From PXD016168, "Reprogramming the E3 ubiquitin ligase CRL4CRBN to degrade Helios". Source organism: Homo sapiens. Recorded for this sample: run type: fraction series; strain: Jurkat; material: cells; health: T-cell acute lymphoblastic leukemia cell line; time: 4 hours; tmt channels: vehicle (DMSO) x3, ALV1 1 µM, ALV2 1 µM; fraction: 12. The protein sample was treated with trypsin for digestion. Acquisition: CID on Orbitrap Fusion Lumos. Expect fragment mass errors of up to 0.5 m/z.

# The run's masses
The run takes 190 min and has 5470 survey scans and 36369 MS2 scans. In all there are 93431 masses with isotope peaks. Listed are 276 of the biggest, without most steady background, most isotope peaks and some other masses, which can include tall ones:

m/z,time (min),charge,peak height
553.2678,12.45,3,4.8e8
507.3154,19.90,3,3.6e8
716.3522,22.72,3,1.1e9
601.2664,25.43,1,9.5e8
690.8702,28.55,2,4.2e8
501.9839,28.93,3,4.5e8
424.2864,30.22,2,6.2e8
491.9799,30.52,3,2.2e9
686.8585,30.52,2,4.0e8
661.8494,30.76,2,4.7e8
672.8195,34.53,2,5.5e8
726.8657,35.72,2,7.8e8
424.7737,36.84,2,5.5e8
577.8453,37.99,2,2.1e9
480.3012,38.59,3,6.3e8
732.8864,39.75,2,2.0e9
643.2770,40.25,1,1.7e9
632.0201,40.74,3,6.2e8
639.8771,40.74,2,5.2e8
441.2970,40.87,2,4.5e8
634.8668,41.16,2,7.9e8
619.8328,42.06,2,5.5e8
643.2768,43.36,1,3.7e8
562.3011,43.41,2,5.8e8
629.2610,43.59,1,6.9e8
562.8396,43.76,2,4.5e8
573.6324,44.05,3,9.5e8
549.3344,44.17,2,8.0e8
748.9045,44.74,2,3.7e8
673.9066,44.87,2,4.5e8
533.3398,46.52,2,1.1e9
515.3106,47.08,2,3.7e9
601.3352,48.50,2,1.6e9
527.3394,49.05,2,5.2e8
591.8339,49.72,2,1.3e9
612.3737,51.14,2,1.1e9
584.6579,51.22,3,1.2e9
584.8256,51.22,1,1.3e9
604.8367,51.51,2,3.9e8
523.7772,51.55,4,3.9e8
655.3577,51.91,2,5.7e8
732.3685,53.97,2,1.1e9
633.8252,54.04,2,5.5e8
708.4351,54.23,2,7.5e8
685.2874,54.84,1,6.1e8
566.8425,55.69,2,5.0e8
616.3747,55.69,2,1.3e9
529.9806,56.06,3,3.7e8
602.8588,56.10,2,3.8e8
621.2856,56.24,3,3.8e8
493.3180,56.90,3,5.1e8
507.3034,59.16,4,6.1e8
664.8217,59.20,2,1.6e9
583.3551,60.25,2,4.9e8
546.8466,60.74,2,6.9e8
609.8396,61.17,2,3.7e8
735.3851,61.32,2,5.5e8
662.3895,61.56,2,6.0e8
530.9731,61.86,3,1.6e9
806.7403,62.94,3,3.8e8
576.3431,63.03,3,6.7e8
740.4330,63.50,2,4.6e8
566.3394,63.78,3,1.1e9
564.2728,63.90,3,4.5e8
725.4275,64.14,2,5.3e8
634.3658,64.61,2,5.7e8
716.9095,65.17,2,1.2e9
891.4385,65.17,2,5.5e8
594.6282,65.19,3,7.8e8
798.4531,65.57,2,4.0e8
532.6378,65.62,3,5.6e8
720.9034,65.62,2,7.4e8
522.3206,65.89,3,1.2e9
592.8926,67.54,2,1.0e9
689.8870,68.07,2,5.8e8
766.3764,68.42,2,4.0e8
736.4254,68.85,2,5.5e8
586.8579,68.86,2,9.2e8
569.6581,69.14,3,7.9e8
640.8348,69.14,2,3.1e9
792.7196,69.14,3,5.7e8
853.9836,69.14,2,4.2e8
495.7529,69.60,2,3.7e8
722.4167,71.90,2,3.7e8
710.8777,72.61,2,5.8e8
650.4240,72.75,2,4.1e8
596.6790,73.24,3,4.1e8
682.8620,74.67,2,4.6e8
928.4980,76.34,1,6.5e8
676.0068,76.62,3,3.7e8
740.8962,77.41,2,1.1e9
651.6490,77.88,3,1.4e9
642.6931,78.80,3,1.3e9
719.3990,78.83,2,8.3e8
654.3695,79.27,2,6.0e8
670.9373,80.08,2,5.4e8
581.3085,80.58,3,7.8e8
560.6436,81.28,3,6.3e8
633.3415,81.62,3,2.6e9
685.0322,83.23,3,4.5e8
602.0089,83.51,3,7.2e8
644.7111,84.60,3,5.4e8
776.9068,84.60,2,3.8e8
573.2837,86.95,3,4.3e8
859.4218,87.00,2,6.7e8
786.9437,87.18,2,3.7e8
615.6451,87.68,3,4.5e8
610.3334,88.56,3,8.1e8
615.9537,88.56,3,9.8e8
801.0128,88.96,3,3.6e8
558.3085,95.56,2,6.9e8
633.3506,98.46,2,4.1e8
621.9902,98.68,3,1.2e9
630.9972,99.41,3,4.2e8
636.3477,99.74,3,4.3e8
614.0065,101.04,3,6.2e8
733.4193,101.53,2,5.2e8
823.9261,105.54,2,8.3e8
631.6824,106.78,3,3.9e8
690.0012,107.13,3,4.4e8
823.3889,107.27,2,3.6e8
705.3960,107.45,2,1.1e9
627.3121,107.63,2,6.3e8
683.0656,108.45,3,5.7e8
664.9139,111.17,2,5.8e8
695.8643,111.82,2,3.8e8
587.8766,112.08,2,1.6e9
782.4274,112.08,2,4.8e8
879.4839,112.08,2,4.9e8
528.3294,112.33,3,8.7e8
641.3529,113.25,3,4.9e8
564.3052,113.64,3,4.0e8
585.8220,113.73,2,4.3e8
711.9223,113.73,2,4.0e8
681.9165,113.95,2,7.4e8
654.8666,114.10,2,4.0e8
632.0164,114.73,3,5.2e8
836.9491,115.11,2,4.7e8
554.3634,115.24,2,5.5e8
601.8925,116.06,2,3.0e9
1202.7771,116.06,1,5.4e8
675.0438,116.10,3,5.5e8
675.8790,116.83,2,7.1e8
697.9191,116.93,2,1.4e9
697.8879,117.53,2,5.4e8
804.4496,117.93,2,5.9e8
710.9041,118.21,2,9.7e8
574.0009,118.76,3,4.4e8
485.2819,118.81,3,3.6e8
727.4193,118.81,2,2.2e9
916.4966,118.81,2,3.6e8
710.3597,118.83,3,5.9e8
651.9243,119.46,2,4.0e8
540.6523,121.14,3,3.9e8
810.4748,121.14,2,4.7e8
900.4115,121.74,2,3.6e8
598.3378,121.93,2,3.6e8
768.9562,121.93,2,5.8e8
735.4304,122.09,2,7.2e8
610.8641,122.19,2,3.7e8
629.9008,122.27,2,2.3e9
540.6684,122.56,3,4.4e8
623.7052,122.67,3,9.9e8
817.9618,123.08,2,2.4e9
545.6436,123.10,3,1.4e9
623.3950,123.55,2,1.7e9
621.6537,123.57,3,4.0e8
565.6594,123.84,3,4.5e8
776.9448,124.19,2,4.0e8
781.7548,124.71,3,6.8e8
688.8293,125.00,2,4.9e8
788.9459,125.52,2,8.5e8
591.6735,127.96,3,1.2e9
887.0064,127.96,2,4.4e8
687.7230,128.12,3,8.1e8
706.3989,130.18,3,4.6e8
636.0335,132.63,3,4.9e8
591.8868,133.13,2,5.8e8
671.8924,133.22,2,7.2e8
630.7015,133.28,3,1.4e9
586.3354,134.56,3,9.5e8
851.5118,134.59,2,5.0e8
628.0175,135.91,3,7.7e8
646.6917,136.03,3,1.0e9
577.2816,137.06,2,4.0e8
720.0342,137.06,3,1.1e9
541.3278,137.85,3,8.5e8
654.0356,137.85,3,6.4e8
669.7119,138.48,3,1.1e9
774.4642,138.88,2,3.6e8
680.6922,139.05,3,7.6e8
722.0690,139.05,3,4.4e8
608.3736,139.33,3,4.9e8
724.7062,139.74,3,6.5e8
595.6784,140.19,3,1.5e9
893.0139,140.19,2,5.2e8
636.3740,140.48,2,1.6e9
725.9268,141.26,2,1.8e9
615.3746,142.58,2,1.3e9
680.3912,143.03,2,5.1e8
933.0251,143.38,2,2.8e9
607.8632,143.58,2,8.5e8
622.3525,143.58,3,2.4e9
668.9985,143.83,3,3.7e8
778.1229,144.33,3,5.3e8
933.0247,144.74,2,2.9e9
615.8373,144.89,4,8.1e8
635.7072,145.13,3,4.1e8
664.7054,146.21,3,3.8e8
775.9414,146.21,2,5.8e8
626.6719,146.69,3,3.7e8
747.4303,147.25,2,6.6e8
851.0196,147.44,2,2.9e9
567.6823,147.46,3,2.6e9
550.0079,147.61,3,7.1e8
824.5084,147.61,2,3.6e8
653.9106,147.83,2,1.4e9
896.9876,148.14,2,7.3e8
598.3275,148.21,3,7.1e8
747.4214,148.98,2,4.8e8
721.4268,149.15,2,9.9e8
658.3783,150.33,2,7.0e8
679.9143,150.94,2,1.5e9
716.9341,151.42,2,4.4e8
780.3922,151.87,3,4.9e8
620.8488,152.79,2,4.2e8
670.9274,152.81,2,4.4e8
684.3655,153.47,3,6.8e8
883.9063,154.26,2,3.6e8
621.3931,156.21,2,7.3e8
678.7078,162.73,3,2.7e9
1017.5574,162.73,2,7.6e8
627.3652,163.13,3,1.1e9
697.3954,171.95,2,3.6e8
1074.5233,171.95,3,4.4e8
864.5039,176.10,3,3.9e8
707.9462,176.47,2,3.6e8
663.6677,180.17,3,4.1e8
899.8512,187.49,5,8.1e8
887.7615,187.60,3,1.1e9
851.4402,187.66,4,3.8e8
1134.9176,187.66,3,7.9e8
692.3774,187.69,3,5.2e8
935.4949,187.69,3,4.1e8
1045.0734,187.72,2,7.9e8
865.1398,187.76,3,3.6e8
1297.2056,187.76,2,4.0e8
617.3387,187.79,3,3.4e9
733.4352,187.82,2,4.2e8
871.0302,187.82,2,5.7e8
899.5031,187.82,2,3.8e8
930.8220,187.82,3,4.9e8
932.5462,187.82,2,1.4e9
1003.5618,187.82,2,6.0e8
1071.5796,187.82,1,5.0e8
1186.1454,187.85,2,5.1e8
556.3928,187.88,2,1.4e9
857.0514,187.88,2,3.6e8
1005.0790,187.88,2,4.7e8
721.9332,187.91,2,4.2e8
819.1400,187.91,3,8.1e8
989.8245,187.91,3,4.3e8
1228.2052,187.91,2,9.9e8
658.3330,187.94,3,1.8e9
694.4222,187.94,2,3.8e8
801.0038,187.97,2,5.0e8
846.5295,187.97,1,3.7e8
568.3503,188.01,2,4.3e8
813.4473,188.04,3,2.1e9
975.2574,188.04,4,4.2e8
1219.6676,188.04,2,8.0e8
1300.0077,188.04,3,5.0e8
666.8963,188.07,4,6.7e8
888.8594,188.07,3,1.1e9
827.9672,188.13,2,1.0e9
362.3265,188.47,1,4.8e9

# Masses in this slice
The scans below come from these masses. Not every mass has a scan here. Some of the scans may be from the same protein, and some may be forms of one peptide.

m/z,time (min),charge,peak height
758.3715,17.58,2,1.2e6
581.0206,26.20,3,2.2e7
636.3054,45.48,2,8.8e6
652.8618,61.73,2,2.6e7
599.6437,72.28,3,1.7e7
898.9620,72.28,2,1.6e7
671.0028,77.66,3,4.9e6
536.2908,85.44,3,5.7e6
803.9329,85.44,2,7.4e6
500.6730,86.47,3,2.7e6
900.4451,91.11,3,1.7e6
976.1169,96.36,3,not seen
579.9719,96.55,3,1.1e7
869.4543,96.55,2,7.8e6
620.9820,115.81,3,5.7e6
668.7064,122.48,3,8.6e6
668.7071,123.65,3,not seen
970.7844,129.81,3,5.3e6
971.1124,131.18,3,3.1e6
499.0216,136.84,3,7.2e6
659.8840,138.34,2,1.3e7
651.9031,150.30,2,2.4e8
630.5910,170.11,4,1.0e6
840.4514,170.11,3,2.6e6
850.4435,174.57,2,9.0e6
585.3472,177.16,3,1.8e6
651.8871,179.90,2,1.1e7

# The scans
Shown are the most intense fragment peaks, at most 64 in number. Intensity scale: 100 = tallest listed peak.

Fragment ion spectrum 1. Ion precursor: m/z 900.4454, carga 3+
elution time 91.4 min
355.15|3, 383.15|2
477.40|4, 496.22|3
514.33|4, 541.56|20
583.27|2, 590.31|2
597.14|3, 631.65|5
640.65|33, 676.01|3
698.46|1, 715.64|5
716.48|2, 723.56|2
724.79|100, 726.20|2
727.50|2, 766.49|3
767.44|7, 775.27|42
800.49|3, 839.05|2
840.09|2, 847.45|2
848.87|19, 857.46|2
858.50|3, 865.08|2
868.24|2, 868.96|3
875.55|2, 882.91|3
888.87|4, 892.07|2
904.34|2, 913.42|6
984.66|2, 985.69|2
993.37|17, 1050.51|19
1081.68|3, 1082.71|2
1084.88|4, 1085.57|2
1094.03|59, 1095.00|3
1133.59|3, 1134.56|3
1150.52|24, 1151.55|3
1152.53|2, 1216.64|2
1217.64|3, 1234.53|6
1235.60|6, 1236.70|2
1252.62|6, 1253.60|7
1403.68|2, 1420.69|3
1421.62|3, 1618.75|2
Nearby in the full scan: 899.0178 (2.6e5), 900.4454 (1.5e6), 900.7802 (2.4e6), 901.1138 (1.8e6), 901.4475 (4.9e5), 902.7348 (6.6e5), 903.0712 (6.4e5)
Labelled peaks:
477.40,y2 +TK[TMT6plex]
727.50,y4 +HL
984.66,y6 +QE
1081.68,y7 +P
541.56,y7^2
640.65,y9^2 +PT
724.79,y11^2 +PA
775.27,y12^2 +T
848.87,y13^2 +F
993.37,y15^2 +C[Carbamidomethyl]E
1050.51,y16^2 +N
1094.03,y17^2 +S
1150.52,y18^2 +L
514.33,b5
1151.55,b10
1252.62,b11 +T
1420.69,b13 +PA
1618.75,b15 +PT
496.22,b5-H2O
583.27,b6-H2O
1133.59,b10-H2O
985.69,y6 iso1
1082.71,y7 iso1
1152.53,b10 iso1
1421.62,b13 iso1
Top hit: EGDVLSNC[Carbamidomethyl]EFTPAPTPQEHLTK[TMT6plex] [99%]

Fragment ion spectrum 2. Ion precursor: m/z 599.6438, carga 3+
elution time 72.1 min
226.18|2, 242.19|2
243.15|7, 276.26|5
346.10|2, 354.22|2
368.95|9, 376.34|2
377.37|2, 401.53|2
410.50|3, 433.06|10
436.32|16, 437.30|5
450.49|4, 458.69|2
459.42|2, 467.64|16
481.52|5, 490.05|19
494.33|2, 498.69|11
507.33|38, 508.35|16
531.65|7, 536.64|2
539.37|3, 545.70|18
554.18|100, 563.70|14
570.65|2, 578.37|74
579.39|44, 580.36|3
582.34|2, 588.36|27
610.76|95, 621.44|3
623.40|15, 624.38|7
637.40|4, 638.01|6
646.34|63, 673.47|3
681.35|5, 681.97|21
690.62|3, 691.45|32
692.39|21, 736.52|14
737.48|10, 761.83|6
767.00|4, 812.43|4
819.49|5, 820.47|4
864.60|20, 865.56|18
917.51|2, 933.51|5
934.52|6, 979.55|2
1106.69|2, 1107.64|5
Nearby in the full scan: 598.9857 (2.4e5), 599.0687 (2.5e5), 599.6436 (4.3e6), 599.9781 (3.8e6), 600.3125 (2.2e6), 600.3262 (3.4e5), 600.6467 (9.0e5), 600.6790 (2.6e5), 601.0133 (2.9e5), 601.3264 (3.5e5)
Labelled peaks:
276.26,y2 +TR
436.32,y3 +C[Carbamidomethyl]
507.33,y4 +A
578.37,y5 +A
691.45,y6 +L
819.49,y7 +Q
410.50,y7^2
933.51,y8 +N
467.64,y8^2
494.33,b2 +[TMT6plex]-TY
623.40,b3 +E
736.52,b4 +L
368.95,b4^2
864.60,b5 +Q
433.06,b5^2
490.05,b6^2 +N
1106.69,b7 +Q
554.18,b7^2
610.76,b8^2 +L
646.34,b9^2 +A
437.30,y3 iso1
508.35,y4 iso1
624.38,b3 iso1
Top hit: [TMT6plex]-TYELQNQLAAC[Carbamidomethyl]TR [99%]

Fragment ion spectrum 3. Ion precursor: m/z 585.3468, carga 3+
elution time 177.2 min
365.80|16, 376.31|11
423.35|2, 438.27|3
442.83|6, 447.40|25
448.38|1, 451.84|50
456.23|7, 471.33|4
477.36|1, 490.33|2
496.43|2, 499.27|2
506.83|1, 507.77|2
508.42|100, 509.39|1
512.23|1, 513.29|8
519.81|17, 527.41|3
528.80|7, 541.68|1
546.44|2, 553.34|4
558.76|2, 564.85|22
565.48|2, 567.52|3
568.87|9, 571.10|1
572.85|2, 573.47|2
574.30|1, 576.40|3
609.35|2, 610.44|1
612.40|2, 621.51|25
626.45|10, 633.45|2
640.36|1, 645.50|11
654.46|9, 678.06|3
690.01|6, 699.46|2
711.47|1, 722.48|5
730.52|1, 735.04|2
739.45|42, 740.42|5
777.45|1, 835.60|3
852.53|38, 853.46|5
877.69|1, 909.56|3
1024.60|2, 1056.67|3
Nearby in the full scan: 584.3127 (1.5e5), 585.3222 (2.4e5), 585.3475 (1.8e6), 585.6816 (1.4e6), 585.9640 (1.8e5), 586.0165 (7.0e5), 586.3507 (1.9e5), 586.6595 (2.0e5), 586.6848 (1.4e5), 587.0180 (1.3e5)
Labelled peaks:
376.31,y1 +K[TMT6plex]
447.40,y2 +A
546.44,y3 +V
633.45,y4 +S
365.80,y5^2 +P
423.35,y6^2 +D
451.84,y7^2 +G
508.42,y8^2 +I
564.85,y9^2 +L
621.51,y10^2 +L
678.06,y11^2 +I
513.29,b5
626.45,b6 +L
739.45,b7 +L
852.53,b8 +I
909.56,b9 +G
1024.60,b10 +D
654.46,b13^2 +PSV
690.01,b14^2 +A
442.83,y7-H2O^2
609.35,b6-NH3
722.48,b7-NH3
645.50,b13-H2O^2
448.38,y2 iso1
610.44,b6-NH3 iso1
740.42,b7 iso1
853.46,b8 iso1
Top hit: GDINILLIGDPSVAK[TMT6plex] [99%]

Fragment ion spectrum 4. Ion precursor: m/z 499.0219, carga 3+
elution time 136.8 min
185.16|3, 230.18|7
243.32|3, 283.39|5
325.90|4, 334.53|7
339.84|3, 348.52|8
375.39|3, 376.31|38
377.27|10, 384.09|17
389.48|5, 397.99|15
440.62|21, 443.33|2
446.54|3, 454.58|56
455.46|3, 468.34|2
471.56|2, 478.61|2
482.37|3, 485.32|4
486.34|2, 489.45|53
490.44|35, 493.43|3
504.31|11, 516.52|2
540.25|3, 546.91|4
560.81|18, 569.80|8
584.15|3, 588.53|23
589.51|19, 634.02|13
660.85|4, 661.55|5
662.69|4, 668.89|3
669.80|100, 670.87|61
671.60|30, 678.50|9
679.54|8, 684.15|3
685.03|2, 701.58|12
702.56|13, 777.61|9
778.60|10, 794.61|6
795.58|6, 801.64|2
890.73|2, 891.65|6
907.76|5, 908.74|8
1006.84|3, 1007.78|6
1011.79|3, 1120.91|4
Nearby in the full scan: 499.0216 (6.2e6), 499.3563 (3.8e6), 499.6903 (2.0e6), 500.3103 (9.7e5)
Labelled peaks:
376.31,y1 +K[TMT6plex]
489.45,y2 +I
588.53,y3 +V
701.58,y4 +L
584.15,y8^2
485.32,b2 +[TMT6plex]-VR
243.32,b2^2
348.52,b4^2 +PL
794.61,b5 +V
397.99,b5^2
907.76,b6 +L
454.58,b6^2
1006.84,b7 +V
504.31,b7^2
560.81,b8^2 +I
468.34,b2-NH3
678.50,b4-NH3
777.61,b5-NH3
377.27,y1 iso1
Top hit: [TMT6plex]-VRPLVLVIK[TMT6plex] [99%]

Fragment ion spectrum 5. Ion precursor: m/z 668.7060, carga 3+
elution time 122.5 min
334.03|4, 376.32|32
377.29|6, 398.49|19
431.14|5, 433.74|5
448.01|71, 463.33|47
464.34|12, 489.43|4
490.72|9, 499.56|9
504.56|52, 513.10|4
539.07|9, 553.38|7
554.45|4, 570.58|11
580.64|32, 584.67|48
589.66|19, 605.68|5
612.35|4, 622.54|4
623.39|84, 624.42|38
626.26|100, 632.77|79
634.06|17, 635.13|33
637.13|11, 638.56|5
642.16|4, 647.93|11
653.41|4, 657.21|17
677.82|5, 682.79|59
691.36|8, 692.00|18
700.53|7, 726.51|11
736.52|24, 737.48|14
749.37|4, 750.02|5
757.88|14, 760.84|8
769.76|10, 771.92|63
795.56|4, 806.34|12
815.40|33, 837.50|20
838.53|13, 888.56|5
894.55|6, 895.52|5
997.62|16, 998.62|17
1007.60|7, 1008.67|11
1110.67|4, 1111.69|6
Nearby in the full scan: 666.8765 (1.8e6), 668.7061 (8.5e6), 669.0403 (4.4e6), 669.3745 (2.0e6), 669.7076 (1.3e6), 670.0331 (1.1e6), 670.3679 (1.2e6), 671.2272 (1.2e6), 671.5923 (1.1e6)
Labelled peaks:
376.32,y1 +K[TMT6plex]
463.33,y2 +S
623.39,y3 +C[Carbamidomethyl]
736.52,y4 +L
837.50,y5 +T
997.62,y6 +C[Carbamidomethyl]
499.56,y6^2
1110.67,y7 +L
726.51,y10^2 +IEV
553.38,b3 +[TMT6plex]-SVH
795.56,b5 +IE
398.49,b5^2
894.55,b6 +V
448.01,b6^2
1007.60,b7 +L
504.56,b7^2
584.67,b8^2 +C[Carbamidomethyl]
635.13,b9^2 +T
691.36,b10^2 +L
815.40,b12^2 +C[Carbamidomethyl]S
377.29,y1 iso1
464.34,y2 iso1
624.42,y3 iso1
737.48,y4 iso1
838.53,y5 iso1
Top hit: [TMT6plex]-SVHIEVLC[Carbamidomethyl]TLC[Carbamidomethyl]SK[TMT6plex] [99%]

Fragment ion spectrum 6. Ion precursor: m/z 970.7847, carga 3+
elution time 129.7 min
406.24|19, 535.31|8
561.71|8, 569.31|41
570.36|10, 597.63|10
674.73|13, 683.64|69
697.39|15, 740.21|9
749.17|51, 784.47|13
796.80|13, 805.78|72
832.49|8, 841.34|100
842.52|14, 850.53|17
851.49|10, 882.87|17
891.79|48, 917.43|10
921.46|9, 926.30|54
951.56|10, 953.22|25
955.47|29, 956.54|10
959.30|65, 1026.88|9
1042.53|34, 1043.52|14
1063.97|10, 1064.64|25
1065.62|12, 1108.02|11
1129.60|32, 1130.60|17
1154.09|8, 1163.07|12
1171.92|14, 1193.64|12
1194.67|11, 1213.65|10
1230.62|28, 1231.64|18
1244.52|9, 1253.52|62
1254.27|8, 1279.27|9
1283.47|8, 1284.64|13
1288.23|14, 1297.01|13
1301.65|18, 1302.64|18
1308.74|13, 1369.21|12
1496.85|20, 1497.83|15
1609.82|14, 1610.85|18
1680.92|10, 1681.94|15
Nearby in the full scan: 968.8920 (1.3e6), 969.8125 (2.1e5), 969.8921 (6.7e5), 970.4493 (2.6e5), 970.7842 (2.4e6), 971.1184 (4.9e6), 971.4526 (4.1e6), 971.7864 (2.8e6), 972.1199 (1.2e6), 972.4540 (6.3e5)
Labelled peaks:
406.24,y4
569.31,y5 +Y
697.39,y6 +Q
784.47,y7 +S
955.47,y9 +NG
1042.53,y10 +S
1129.60,y11 +S
1230.62,y12 +T
1301.65,y13 +A
535.31,b3 +[TMT6plex]-FSA
850.53,b6 +SDL
951.56,b7 +T
1193.64,b10 +NGA
1308.74,b11 +D
683.64,b12^2 +G
1496.85,b13 +M
749.17,b13^2
1609.82,b14 +L
805.78,b14^2
1680.92,b15 +A
891.79,b16^2 +T
1063.97,b20^2
1171.92,b22^2 +SQ
1253.52,b23^2 +Y
1297.01,b24^2 +S
1284.64,y13-NH3
926.30,b17-H2O^2
841.34,y8 or b15^2
570.36,y5 iso1
851.49,b6 iso1
956.54,y9 iso1
1043.52,y10 iso1
1130.60,y11 iso1
1194.67,b10 iso1
1231.64,y12 iso1
1302.64,y13 iso1
1497.83,b13 iso1
Top hit: [TMT6plex]-FSASDLTNGADGMLATSSNGSQYSGSR [99%]

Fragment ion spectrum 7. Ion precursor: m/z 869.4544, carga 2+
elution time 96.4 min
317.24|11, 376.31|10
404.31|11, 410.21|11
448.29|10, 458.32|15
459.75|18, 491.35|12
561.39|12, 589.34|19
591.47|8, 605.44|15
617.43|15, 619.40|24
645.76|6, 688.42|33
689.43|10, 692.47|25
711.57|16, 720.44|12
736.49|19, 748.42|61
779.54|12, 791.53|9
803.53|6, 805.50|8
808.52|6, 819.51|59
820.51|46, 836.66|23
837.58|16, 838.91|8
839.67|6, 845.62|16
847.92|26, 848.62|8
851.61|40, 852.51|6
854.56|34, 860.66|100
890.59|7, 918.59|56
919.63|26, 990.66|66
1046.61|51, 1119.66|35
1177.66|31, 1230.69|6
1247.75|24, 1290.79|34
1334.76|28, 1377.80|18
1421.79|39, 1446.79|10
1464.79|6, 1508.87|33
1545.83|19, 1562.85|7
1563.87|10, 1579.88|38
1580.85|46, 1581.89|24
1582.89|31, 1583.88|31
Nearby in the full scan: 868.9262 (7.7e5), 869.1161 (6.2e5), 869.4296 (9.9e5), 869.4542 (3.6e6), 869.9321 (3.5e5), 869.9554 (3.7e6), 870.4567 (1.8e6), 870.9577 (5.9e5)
Labelled peaks:
448.29,y4
561.39,y5 +L
692.47,y6 +M
820.51,y7 +Q
919.63,y8 +V
990.66,y9 +A
1119.66,y10 +E
1247.75,y11 +Q
1334.76,y12 +S
1421.79,y13 +S
711.57,y13^2
317.24,b1 +[TMT6plex]-S
404.31,b2 +S
491.35,b3 +S
619.40,b4 +Q
748.42,b5 +E
819.51,b6 +A
918.59,b7 +V
1046.61,b8 +Q
1177.66,b9 +M
1290.79,b10 +L
1377.80,b11 +S
1464.79,b12 +S
1563.87,b13 +V
803.53,y7-NH3
1230.69,y11-NH3
1446.79,b12-H2O
1545.83,b13-H2O
376.31,a2
591.47,a4
720.44,a5
791.53,a6
890.59,a7
860.66,precursor-H2O^2
Top hit: [TMT6plex]-SSSQEAVQMLSSVR [99%]

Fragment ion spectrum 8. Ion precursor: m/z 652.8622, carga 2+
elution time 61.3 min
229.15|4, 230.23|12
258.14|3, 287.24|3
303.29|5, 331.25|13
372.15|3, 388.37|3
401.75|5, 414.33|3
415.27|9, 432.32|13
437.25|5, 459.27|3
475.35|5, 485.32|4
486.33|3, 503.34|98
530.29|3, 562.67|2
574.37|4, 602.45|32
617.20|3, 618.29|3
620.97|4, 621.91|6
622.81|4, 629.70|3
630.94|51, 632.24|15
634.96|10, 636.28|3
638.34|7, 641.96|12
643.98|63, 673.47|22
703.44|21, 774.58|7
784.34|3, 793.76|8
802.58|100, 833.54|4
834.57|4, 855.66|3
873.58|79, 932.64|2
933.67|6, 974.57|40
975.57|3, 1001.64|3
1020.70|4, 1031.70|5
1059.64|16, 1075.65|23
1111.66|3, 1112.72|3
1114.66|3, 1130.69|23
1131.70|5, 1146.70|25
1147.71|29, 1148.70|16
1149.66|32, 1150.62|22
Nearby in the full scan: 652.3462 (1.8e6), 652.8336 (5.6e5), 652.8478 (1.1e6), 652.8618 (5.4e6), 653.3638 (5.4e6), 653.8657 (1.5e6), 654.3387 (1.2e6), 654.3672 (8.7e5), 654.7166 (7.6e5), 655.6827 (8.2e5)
Labelled peaks:
632.24,y5
703.44,y6 +A
802.58,y7 +V
401.75,y7^2
873.58,y8 +A
974.57,y9 +T
331.25,b1 +[TMT6plex]-T
602.45,b4 +TAV
673.47,b5 +A
1059.64,b8 +EAW
1130.69,b9 +A
229.15,y2-NH3
303.29,a1
475.35,a3
574.37,a4
415.27,y3-NH3 or b2-NH3
432.32,y3 or b2
503.34,y4 or b3
643.98,precursor-H2O^2
975.57,y9 iso1
1131.70,b9 iso1
Top hit: [TMT6plex]-TTAVAEAWAR [99%]

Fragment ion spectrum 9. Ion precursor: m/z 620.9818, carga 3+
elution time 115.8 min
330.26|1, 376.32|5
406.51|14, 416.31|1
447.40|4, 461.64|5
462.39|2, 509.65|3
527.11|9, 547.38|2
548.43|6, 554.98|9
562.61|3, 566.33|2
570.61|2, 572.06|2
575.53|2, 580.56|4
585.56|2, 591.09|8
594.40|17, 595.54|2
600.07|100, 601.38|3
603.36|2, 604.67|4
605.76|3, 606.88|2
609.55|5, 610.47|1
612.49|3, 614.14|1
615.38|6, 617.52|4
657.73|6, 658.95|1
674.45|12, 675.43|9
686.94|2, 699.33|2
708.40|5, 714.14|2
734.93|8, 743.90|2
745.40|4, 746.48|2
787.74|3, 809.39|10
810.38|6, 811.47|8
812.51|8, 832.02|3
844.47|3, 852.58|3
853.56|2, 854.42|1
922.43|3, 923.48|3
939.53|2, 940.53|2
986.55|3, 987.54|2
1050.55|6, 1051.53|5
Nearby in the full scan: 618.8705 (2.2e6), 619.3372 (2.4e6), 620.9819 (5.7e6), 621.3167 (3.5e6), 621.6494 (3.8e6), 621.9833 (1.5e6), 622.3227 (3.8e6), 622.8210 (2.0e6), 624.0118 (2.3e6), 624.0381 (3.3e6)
Labelled peaks:
548.43,y4
617.52,y5 +S[Dehydrated]
674.45,y6 +G
811.47,y7 +H
406.51,y7^2
939.53,y8 +Q
527.11,y9^2 +L
809.39,b5
922.43,b6 +L
1050.55,b7 +Q
594.40,b8^2 +H
810.38,b5 iso1
Top hit: [TMT6plex]-GEMM[Oxidation]DLQHGS[Dehydrated]LFLR [80%] / [TMT6plex]-GEM[Oxidation]MDLQHGS[Dehydrated]LFLR [5%]
The site of the modification is ambiguous.

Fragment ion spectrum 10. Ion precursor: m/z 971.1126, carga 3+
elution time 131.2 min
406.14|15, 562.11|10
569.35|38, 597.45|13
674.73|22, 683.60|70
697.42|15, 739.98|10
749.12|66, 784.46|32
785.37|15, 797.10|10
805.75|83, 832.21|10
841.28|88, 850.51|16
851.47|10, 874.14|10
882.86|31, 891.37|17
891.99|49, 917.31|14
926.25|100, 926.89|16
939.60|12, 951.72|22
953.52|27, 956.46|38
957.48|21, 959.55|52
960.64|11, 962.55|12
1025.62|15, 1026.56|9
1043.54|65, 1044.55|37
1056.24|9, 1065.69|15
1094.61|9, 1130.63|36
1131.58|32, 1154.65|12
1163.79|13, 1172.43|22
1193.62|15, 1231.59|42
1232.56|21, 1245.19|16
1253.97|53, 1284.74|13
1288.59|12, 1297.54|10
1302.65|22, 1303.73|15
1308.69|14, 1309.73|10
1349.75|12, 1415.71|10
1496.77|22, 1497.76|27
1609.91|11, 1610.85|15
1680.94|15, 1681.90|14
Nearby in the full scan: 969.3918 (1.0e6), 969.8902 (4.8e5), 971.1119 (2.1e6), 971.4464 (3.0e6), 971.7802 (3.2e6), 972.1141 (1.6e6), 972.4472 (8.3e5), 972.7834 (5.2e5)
Compared with scan 6, this peptide measures about 0.98 Da heavier. Shared peaks include that scan's b14^2, b15, b16^2, b23^2, y4, y5, y6 and y7.
Labelled peaks:
406.14,y4
569.35,y5 +Y
697.42,y6 +Q
784.46,y7 +S
956.46,y9 +N[Deamidated]G
1043.54,y10 +S
1130.63,y11 +S
1231.59,y12 +T
1302.65,y13 +A
1415.71,y14 +L
850.51,b6
951.72,b7 +T
1065.69,b8 +N
1193.62,b10 +GA
1308.69,b11 +D
683.60,b12^2 +G
1496.77,b13 +M
749.12,b13^2
1609.91,b14 +L
805.75,b14^2
1680.94,b15 +A
841.28,b15^2
891.37,b16^2 +T
1172.43,b22^2
1253.97,b23^2 +Y
1297.54,b24^2 +S
739.98,b13-H2O^2
832.21,b15-H2O^2
926.25,b17-H2O^2
1094.61,a9
785.37,y7 iso1
851.47,b6 iso1
957.48,y9 iso1
1044.55,y10 iso1
1131.58,y11 iso1
1232.56,y12 iso1
1303.73,y13 iso1
1309.73,b11 iso1
1681.90,b15 iso1
Top hit: [TMT6plex]-FSASDLTNGADGMLATSSN[Deamidated]GSQYSGSR [95%]

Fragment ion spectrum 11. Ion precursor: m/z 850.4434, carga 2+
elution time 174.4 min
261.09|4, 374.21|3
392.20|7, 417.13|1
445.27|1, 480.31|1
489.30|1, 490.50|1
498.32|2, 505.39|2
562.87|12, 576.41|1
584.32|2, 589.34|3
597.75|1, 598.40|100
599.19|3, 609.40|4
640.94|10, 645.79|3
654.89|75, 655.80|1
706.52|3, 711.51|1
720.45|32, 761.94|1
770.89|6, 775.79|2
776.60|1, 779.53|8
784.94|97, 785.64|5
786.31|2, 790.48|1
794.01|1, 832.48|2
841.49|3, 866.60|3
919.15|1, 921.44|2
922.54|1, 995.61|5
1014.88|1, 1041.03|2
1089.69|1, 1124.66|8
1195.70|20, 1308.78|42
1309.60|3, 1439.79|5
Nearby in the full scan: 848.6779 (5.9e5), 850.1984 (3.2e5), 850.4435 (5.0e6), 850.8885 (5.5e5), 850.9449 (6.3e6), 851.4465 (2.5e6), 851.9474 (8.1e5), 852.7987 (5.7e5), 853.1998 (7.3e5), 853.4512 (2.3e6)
Labelled peaks:
261.09,y2 +EL
392.20,y3 +M
576.41,y5 +AI
609.40,b3 +[TMT6plex]-HLE
779.53,b5 +GL
866.60,b6 +S
995.61,b7 +E
1124.66,b8 +E
562.87,b8^2
1195.70,b9 +A
598.40,b9^2
1308.78,b10 +I
654.89,b10^2
1439.79,b11 +M
720.45,b11^2
784.94,b12^2 +E
374.21,y3-H2O
589.34,b9-H2O^2
841.49,precursor-H2O^2
1309.60,b10 iso1
Top hit: [TMT6plex]-HLEGLSEEAIMEL [99%]

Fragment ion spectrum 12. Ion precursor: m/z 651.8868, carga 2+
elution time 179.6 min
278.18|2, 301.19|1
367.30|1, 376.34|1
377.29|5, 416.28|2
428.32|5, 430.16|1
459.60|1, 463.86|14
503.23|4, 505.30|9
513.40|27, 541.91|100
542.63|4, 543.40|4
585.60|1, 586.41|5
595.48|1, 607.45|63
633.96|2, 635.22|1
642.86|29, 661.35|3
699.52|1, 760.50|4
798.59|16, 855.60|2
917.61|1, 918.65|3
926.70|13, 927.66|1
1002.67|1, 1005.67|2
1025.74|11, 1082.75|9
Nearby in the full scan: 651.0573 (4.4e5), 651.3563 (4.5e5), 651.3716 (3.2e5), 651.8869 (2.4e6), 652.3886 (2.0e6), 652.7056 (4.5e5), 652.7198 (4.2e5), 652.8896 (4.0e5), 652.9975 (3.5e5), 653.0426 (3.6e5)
Labelled peaks:
278.18,y3 +GMA
377.29,y4 +V
505.30,y6 +GA
661.35,y8 +GV
760.50,y9 +V
543.40,b3 +[TMT6plex]-ITV
699.52,b5 +VG
798.59,b6 +V
855.60,b7 +G
926.70,b8 +A
1025.74,b9 +V
1082.75,b10 +G
586.41,y7-H2O
416.28,a2
642.86,precursor-H2O^2
927.66,b8 iso1
Top hit: [TMT6plex]-ITVVGVGAVGMA [99%]

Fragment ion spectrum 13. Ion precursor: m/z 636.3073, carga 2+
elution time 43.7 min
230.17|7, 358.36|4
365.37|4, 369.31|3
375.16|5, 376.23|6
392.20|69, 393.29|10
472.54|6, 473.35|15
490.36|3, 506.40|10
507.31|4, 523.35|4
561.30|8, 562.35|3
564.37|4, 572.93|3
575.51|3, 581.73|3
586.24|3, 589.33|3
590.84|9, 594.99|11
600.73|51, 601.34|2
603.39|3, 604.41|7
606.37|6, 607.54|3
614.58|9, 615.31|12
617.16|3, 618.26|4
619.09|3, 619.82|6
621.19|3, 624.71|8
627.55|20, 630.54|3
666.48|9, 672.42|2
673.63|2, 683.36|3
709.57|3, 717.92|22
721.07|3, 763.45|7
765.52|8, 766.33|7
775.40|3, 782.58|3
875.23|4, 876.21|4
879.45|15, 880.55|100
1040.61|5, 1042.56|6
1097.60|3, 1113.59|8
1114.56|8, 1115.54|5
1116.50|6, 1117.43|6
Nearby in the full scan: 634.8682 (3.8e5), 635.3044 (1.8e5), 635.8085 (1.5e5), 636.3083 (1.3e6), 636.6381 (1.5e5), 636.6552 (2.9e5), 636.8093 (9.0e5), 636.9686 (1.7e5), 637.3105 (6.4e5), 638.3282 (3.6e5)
Labelled peaks:
392.20,y3 +C[Carbamidomethyl]GR
606.37,y5 +VD
879.45,y7 +LC[Carbamidomethyl]
393.29,b1 +[TMT6plex]-Y
506.40,b2 +L
666.48,b3 +C[Carbamidomethyl]
765.52,b4 +V
880.55,b5 +D
1040.61,b6 +C[Carbamidomethyl]
1097.60,b7 +G
375.16,y3-NH3
589.33,y5-NH3
365.37,a1
627.55,precursor-H2O^2
607.54,y5 iso1
Top hit: [TMT6plex]-YLC[Carbamidomethyl]VDC[Carbamidomethyl]GR [99%]

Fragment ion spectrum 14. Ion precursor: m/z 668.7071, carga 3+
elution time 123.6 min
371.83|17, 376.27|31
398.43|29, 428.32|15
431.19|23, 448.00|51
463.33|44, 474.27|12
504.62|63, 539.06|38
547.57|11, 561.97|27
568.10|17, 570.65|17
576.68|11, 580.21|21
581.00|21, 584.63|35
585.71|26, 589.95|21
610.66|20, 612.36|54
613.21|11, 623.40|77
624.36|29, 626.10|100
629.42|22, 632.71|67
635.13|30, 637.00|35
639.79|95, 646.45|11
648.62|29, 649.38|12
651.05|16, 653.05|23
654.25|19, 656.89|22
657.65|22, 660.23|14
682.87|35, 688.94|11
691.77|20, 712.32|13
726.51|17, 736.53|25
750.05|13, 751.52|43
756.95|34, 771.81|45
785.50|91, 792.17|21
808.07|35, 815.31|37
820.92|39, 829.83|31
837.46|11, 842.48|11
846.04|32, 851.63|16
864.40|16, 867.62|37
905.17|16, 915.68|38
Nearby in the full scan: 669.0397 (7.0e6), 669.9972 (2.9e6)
The same precursor as scan 5. Recurring here: scan 5's b9^2, b12^2, y1, y2, y3, y4, y5 and y10^2.
Labelled peaks:
376.27,y1 +K[TMT6plex]
463.33,y2 +S
623.40,y3 +C[Carbamidomethyl]
736.53,y4 +L
837.46,y5 +T
726.51,y10^2
448.00,b6^2
504.62,b7^2 +L
584.63,b8^2 +C[Carbamidomethyl]
635.13,b9^2 +T
771.81,b11^2 +LC[Carbamidomethyl]
815.31,b12^2 +S
624.36,y3 iso1
Top hit: [TMT6plex]-SVHIEVLC[Carbamidomethyl]TLC[Carbamidomethyl]SK[TMT6plex] [99%]

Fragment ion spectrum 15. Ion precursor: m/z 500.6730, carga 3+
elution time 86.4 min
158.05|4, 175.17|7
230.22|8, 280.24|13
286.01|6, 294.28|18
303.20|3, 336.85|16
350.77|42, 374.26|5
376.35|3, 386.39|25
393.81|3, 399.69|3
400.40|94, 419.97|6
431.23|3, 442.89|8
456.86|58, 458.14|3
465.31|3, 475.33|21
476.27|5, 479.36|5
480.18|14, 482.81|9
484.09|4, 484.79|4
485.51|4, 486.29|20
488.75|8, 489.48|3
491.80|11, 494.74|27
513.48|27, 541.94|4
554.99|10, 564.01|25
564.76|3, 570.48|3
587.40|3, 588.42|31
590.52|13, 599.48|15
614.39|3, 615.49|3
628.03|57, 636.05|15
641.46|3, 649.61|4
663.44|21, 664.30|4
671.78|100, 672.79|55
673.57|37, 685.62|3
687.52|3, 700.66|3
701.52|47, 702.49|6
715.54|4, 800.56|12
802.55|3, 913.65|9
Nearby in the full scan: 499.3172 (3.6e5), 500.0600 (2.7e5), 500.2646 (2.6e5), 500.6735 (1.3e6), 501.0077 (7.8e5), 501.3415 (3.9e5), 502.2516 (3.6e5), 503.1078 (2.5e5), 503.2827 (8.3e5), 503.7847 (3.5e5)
Labelled peaks:
175.17,y1 +R
303.20,y3 +GA
374.26,y4 +A
475.33,y5 +T
588.42,y6 +I
701.52,y7 +I
800.56,y8 +V
913.65,y9 +L
587.40,b1 +[TMT6plex]-K[TMT6plex]
294.28,b1^2
700.66,b2 +L
400.40,b3^2 +V
456.86,b4^2 +I
513.48,b5^2 +I
564.01,b6^2 +T
599.48,b7^2 +A
628.03,b8^2 +G
663.44,b9^2 +A
554.99,b6-H2O^2
590.52,b7-H2O^2
494.74,precursor-H2O^3
476.27,y5 iso1
702.49,y7 iso1
Top hit: [TMT6plex]-K[TMT6plex]LVIITAGAR [99%]

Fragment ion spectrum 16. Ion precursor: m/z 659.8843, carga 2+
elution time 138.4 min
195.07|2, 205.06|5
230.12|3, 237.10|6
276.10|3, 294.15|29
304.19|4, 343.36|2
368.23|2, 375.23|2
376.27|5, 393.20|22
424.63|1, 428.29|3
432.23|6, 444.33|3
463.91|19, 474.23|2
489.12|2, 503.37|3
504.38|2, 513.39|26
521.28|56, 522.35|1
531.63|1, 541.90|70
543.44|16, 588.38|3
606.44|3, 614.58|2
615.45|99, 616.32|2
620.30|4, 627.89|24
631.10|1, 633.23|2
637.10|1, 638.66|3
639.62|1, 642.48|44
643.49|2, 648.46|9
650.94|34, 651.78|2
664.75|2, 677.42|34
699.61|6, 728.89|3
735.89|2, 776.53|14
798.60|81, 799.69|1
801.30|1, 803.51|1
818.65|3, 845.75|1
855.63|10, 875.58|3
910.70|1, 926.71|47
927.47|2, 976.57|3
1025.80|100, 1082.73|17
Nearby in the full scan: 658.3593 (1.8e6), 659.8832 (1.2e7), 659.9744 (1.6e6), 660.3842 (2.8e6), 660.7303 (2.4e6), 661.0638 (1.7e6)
Relative to scan 12, the neutral mass is about 16.00 Da heavier. Recurring here: scan 12's b3, b5, b6, b7, b8, b9 and b10. Moved by the same mass: scan 12's y3 to 294.15, y4 to 393.20, y6 to 521.28, y8 to 677.42, y9 to 776.53.
Labelled peaks:
237.10,y2 +M[Oxidation]A
294.15,y3 +G
393.20,y4 +V
521.28,y6 +GA
620.30,y7 +V
677.42,y8 +G
776.53,y9 +V
875.58,y10 +V
976.57,y11 +T
343.36,b1 +[TMT6plex]-I
444.33,b2 +T
543.44,b3 +V
642.48,b4 +V
699.61,b5 +G
798.60,b6 +V
855.63,b7 +G
926.71,b8 +A
1025.80,b9 +V
1082.73,b10 +G
276.10,y3-H2O
503.37,y6-H2O
614.58,a4
650.94,precursor-H2O^2
522.35,y6 iso1
643.49,b4 iso1
799.69,b6 iso1
Top hit: [TMT6plex]-ITVVGVGAVGM[Oxidation]A [99%]

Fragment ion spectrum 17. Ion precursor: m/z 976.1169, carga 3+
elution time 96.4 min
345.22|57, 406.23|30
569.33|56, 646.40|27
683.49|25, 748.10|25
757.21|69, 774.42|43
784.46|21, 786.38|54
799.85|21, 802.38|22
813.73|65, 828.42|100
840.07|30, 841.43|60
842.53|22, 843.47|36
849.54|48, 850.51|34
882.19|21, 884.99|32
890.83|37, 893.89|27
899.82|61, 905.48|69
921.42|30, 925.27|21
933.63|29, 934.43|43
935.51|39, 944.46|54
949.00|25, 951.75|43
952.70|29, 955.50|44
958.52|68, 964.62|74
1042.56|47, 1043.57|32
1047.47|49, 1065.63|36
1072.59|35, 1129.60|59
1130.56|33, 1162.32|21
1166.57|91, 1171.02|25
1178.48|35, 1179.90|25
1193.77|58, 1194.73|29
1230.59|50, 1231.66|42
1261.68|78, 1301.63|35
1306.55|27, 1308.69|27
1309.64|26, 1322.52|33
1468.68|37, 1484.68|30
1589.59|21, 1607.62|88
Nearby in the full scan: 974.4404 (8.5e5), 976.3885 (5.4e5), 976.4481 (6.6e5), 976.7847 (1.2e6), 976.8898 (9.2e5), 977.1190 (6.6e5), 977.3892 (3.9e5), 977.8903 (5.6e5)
Against scan 6, this peptide measures about 16.00 Da heavier. The peaks in common include scan 6's y4, y5, y7, y9, y10, y11, y12 and y13. Shifted by that mass, divided by the ion's charge: that scan's b13^2 to 757.21, b14^2 to 813.73, b16^2 to 899.82, b22^2 to 1179.90.
Labelled peaks:
406.23,y4
569.33,y5 +Y
784.46,y7 +SQ
841.43,y8 +G
955.50,y9 +N
1042.56,y10 +S
1129.60,y11 +S
1230.59,y12 +T
1301.63,y13 +A
1065.63,b8
1193.77,b10 +GA
1308.69,b11 +D
683.49,b12^2 +G
757.21,b13^2 +M[Oxidation]
813.73,b14^2 +L
899.82,b16^2 +AT
1179.90,b22^2
893.89,y18-H2O^2
933.63,b7-H2O
748.10,b13-H2O^2
840.07,b15-H2O^2
842.53,y8 iso1
1130.56,y11 iso1
1194.73,b10 iso1
1231.66,y12 iso1
1309.64,b11 iso1
Top hit: [TMT6plex]-FSASDLTNGADGM[Oxidation]LATSSNGSQYSGSR [99%]

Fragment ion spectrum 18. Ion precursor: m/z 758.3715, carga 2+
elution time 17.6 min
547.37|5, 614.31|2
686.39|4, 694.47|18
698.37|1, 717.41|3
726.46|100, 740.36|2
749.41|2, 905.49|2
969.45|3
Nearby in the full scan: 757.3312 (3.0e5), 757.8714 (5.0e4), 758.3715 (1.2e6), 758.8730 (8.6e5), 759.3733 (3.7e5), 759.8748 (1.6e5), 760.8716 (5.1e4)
Labelled peaks:
547.37,y5
969.45,b7
Top hit: [TMT6plex]-TM[Oxidation]ATM[Oxidation]GDTLASR [60%]

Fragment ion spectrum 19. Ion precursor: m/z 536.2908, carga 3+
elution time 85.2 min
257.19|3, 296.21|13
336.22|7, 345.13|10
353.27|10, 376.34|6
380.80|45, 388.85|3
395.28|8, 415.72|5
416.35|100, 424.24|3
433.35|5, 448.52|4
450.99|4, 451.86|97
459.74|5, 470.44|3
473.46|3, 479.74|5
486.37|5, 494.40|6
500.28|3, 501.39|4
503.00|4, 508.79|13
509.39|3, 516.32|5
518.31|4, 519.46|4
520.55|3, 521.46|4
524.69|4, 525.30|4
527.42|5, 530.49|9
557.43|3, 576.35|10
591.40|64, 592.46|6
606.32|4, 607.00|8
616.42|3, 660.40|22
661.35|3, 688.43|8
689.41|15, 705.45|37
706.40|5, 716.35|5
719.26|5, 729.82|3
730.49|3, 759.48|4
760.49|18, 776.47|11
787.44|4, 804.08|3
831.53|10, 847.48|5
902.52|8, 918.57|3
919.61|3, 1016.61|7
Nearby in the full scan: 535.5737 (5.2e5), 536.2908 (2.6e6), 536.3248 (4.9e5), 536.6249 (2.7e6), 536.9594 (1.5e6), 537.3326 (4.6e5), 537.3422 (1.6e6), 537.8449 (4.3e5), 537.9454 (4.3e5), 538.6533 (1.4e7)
Labelled peaks:
395.28,y3 +YGR
494.40,y4 +V
591.40,y5 +P
296.21,y5^2
705.45,y6 +N
353.27,y6^2
776.47,y7 +A
388.85,y7^2
847.48,y8 +A
424.24,y8^2
918.57,y9 +A
516.32,y10^2 +L
576.35,b3 +[TMT6plex]-C[Carbamidomethyl]SV
689.41,b4 +L
760.49,b5 +A
380.80,b5^2
831.53,b6 +A
416.35,b6^2
902.52,b7 +A
451.86,b7^2
1016.61,b8 +N
508.79,b8^2
607.00,b10^2 +PV
530.49,precursor-H2O^3
592.46,y5 iso1
706.40,y6 iso1
Top hit: [TMT6plex]-C[Carbamidomethyl]SVLAAANPVYGR [99%]

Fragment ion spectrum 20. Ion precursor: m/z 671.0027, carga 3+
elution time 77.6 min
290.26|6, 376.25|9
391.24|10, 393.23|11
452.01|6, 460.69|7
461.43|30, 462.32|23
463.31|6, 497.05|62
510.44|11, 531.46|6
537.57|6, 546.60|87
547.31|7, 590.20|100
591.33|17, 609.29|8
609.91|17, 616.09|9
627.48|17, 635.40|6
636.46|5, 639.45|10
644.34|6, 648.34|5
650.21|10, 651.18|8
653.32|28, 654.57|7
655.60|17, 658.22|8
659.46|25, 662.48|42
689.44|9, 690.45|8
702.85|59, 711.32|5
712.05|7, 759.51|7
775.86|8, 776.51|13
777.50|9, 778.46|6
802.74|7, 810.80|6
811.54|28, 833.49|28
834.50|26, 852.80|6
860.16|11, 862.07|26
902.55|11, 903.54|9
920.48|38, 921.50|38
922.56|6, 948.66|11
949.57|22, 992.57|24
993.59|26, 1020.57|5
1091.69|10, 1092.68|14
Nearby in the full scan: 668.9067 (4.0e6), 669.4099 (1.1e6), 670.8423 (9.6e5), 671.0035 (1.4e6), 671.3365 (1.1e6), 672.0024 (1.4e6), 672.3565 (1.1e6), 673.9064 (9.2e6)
Labelled peaks:
290.26,y2 +DR
391.24,y3 +T
462.32,y4 +A
689.44,y6 +VQ
776.51,y7 +S
833.49,y8 +G
920.48,y9 +S
510.44,y10^2 +V
921.50,b6
992.57,b7 +A
497.05,b7^2
1091.69,b8 +V
546.60,b8^2
759.51,y7-NH3
902.55,y9-H2O
590.20,b9^2 or y5
463.31,y4 iso1
922.56,b6 iso1
Top hit: [TMT6plex]-QDYLN[Deamidated]GAVSGSVQATDR [85%]

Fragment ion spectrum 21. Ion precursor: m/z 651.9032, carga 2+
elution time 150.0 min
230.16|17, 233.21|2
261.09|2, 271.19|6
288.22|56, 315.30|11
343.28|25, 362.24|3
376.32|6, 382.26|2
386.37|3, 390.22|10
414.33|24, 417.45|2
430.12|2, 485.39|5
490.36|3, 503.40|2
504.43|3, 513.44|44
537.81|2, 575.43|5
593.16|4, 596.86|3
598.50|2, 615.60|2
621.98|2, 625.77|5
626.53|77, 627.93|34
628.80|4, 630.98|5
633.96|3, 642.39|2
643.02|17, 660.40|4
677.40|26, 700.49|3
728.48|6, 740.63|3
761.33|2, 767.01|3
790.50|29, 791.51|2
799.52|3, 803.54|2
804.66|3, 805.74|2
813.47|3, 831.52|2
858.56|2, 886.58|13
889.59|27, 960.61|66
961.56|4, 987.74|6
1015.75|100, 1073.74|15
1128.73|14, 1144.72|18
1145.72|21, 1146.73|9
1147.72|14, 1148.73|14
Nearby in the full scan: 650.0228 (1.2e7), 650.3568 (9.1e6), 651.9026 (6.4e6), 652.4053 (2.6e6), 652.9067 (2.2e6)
Labelled peaks:
288.22,y2 +LR
677.40,y5 +PYE
790.50,y6 +L
889.59,y7 +V
960.61,y8 +A
343.28,b1 +[TMT6plex]-L
414.33,b2 +A
513.44,b3 +V
626.53,b4 +L
886.58,b6 +PY
1015.75,b7 +E
1128.73,b8 +L
271.19,y2-NH3
660.40,y5-NH3
315.30,a1
386.37,a2
485.39,a3
598.50,a4
858.56,a6
987.74,a7
643.02,precursor-H2O^2
791.51,y6 iso1
961.56,y8 iso1
Top hit: [TMT6plex]-LAVLPYELR [99%]

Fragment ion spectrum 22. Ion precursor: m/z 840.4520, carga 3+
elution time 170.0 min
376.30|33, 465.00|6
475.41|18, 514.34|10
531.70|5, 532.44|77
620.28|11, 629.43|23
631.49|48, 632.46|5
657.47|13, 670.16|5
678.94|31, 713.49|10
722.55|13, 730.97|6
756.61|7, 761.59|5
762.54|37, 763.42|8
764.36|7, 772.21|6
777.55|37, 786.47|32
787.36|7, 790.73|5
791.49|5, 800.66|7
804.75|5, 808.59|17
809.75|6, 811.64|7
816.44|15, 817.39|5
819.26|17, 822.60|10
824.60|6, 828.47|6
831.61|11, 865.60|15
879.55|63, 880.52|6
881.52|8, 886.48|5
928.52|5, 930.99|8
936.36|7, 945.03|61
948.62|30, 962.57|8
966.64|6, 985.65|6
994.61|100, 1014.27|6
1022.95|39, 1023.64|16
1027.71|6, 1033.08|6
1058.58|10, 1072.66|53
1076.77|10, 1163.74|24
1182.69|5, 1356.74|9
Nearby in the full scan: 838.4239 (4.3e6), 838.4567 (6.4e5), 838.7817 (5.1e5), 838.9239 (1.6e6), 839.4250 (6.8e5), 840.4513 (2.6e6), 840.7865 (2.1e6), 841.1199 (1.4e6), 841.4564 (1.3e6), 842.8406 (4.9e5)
Labelled peaks:
376.30,y1 +K[TMT6plex]
475.41,y2 +V
532.44,y3 +G
631.49,y4 +V
762.54,y5 +M
948.62,y6 +W
1076.77,y7 +Q
1163.74,y8 +S
791.49,b5
928.52,b6 +H
465.00,b6^2
1027.71,b7 +V
629.43,b9^2 +TE
1356.74,b10 +V
678.94,b10^2
722.55,b11^2 +S
786.47,b12^2 +Q
879.55,b13^2 +W
945.03,b14^2 +M
994.61,b15^2 +V
1022.95,b16^2 +G
1072.66,b17^2 +V
1058.58,y7-H2O
620.28,b9-H2O^2
713.49,b11-H2O^2
777.55,b12-H2O^2
985.65,b15-H2O^2
514.34,b7^2 or y3-H2O
632.46,y4 iso1
763.42,y5 iso1
Top hit: [TMT6plex]-SLM[Oxidation]VDHVTEVSQWMVGVK[TMT6plex] [99%]

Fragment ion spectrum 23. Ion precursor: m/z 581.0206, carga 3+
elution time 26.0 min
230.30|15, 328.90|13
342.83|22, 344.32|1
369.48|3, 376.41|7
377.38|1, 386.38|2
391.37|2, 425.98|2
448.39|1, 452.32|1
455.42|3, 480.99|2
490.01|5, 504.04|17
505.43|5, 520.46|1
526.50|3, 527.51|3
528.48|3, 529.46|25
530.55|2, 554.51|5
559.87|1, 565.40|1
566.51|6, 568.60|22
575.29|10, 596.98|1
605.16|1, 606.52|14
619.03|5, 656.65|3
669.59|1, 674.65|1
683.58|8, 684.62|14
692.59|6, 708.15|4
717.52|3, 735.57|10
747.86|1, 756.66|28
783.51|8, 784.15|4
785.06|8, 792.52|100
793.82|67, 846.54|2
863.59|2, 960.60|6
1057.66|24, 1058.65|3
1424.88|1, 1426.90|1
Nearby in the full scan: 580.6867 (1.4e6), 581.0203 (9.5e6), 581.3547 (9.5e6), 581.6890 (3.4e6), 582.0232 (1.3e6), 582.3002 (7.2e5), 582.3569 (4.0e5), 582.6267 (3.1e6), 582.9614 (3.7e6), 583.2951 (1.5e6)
Labelled peaks:
376.41,y1 +K[TMT6plex]
505.43,y2 +E
606.52,y3 +T
735.57,y4 +E
863.59,y5 +Q
960.60,y6 +P
480.99,y6^2
1057.66,y7 +P
529.46,y7^2
708.15,y8^2 +K[TMT6plex]
684.62,b2 +[TMT6plex]-PK[TMT6plex]
342.83,b2^2
391.37,b3^2 +P
504.04,b5^2 +PQ
568.60,b6^2 +E
619.03,b7^2 +T
683.58,b8^2 +E
717.52,y4-H2O
846.54,y5-NH3
656.65,a2
575.29,precursor-H2O^3
377.38,y1 iso1
1058.65,y7 iso1
Top hit: [TMT6plex]-PK[TMT6plex]PPQETEK[TMT6plex] [99%]

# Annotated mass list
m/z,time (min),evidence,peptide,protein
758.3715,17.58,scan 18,[TMT6plex]-TM[Oxidation]ATM[Oxidation]GDTLASR (uncertain),"SEC16A, if the peptide is right"
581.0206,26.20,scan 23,[TMT6plex]-PK[TMT6plex]PPQETEK[TMT6plex],NOB1
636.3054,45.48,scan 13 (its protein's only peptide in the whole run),[TMT6plex]-YLC[Carbamidomethyl]VDC[Carbamidomethyl]GR,ZNF526 (rests on one peptide)
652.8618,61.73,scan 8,[TMT6plex]-TTAVAEAWAR,TUBA1C
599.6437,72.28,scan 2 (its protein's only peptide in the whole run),[TMT6plex]-TYELQNQLAAC[Carbamidomethyl]TR,FSD1 (rests on one peptide)
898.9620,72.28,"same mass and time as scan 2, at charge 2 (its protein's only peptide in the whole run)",[TMT6plex]-TYELQNQLAAC[Carbamidomethyl]TR,FSD1 (rests on one peptide)
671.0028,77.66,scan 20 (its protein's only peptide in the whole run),[TMT6plex]-QDYLN[Deamidated]GAVSGSVQATDR,UBE2Q1 (rests on one peptide)
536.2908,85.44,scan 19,[TMT6plex]-C[Carbamidomethyl]SVLAAANPVYGR,MCM3
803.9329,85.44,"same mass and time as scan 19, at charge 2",[TMT6plex]-C[Carbamidomethyl]SVLAAANPVYGR,MCM3
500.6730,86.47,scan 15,[TMT6plex]-K[TMT6plex]LVIITAGAR,LDHA
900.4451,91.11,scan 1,EGDVLSNC[Carbamidomethyl]EFTPAPTPQEHLTK[TMT6plex],TTC27
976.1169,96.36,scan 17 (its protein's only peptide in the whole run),[TMT6plex]-FSASDLTNGADGM[Oxidation]LATSSNGSQYSGSR,TFDP1 (rests on one peptide)
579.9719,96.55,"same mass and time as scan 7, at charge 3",[TMT6plex]-SSSQEAVQMLSSVR,TTC27
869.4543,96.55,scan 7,[TMT6plex]-SSSQEAVQMLSSVR,TTC27
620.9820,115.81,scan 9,[TMT6plex]-GEMM[Oxidation]DLQHGS[Dehydrated]LFLR (site uncertain),LDHA
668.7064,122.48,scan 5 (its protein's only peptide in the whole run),[TMT6plex]-SVHIEVLC[Carbamidomethyl]TLC[Carbamidomethyl]SK[TMT6plex],ZNF592 (rests on one peptide)
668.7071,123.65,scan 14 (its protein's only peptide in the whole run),[TMT6plex]-SVHIEVLC[Carbamidomethyl]TLC[Carbamidomethyl]SK[TMT6plex],ZNF592 (rests on one peptide)
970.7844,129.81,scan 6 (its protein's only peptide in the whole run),[TMT6plex]-FSASDLTNGADGMLATSSNGSQYSGSR,TFDP1 (rests on one peptide)
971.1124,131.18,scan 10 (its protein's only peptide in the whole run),[TMT6plex]-FSASDLTNGADGMLATSSN[Deamidated]GSQYSGSR,TFDP1 (rests on one peptide)
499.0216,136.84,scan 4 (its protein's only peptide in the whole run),[TMT6plex]-VRPLVLVIK[TMT6plex],TENT2 (rests on one peptide)
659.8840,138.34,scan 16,[TMT6plex]-ITVVGVGAVGM[Oxidation]A,LDHA
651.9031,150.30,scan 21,[TMT6plex]-LAVLPYELR,NOB1
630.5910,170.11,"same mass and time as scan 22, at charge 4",[TMT6plex]-SLM[Oxidation]VDHVTEVSQWMVGVK[TMT6plex],SRA1
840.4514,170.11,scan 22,[TMT6plex]-SLM[Oxidation]VDHVTEVSQWMVGVK[TMT6plex],SRA1
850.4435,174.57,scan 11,[TMT6plex]-HLEGLSEEAIMEL,PGAM1
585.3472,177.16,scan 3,GDINILLIGDPSVAK[TMT6plex],MCM3
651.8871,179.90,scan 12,[TMT6plex]-ITVVGVGAVGMA,LDHA

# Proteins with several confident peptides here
- Scans 1 and 7: 2 peptides of Tetratricopeptide repeat protein 27 (TTC27, Q6P3X3). These scans cover residues 292-313 and 779-792 of its 843 residues.
- Scans 3 and 19: 2 peptides of DNA replication licensing factor MCM3 (MCM3, P25205). These scans cover residues 337-351 and 446-458 of its 808 residues.
- Scans 9, 12, 15 and 16: 3 peptides of L-lactate dehydrogenase A chain (LDHA, P00338). These scans cover residues 23-34, 60-73 and 90-99 of its 332 residues.
- Scans 21 and 23: 2 peptides of RNA-binding protein NOB1 (NOB1, Q9ULX3). These scans cover residues 46-54 and 134-142 of its 412 residues.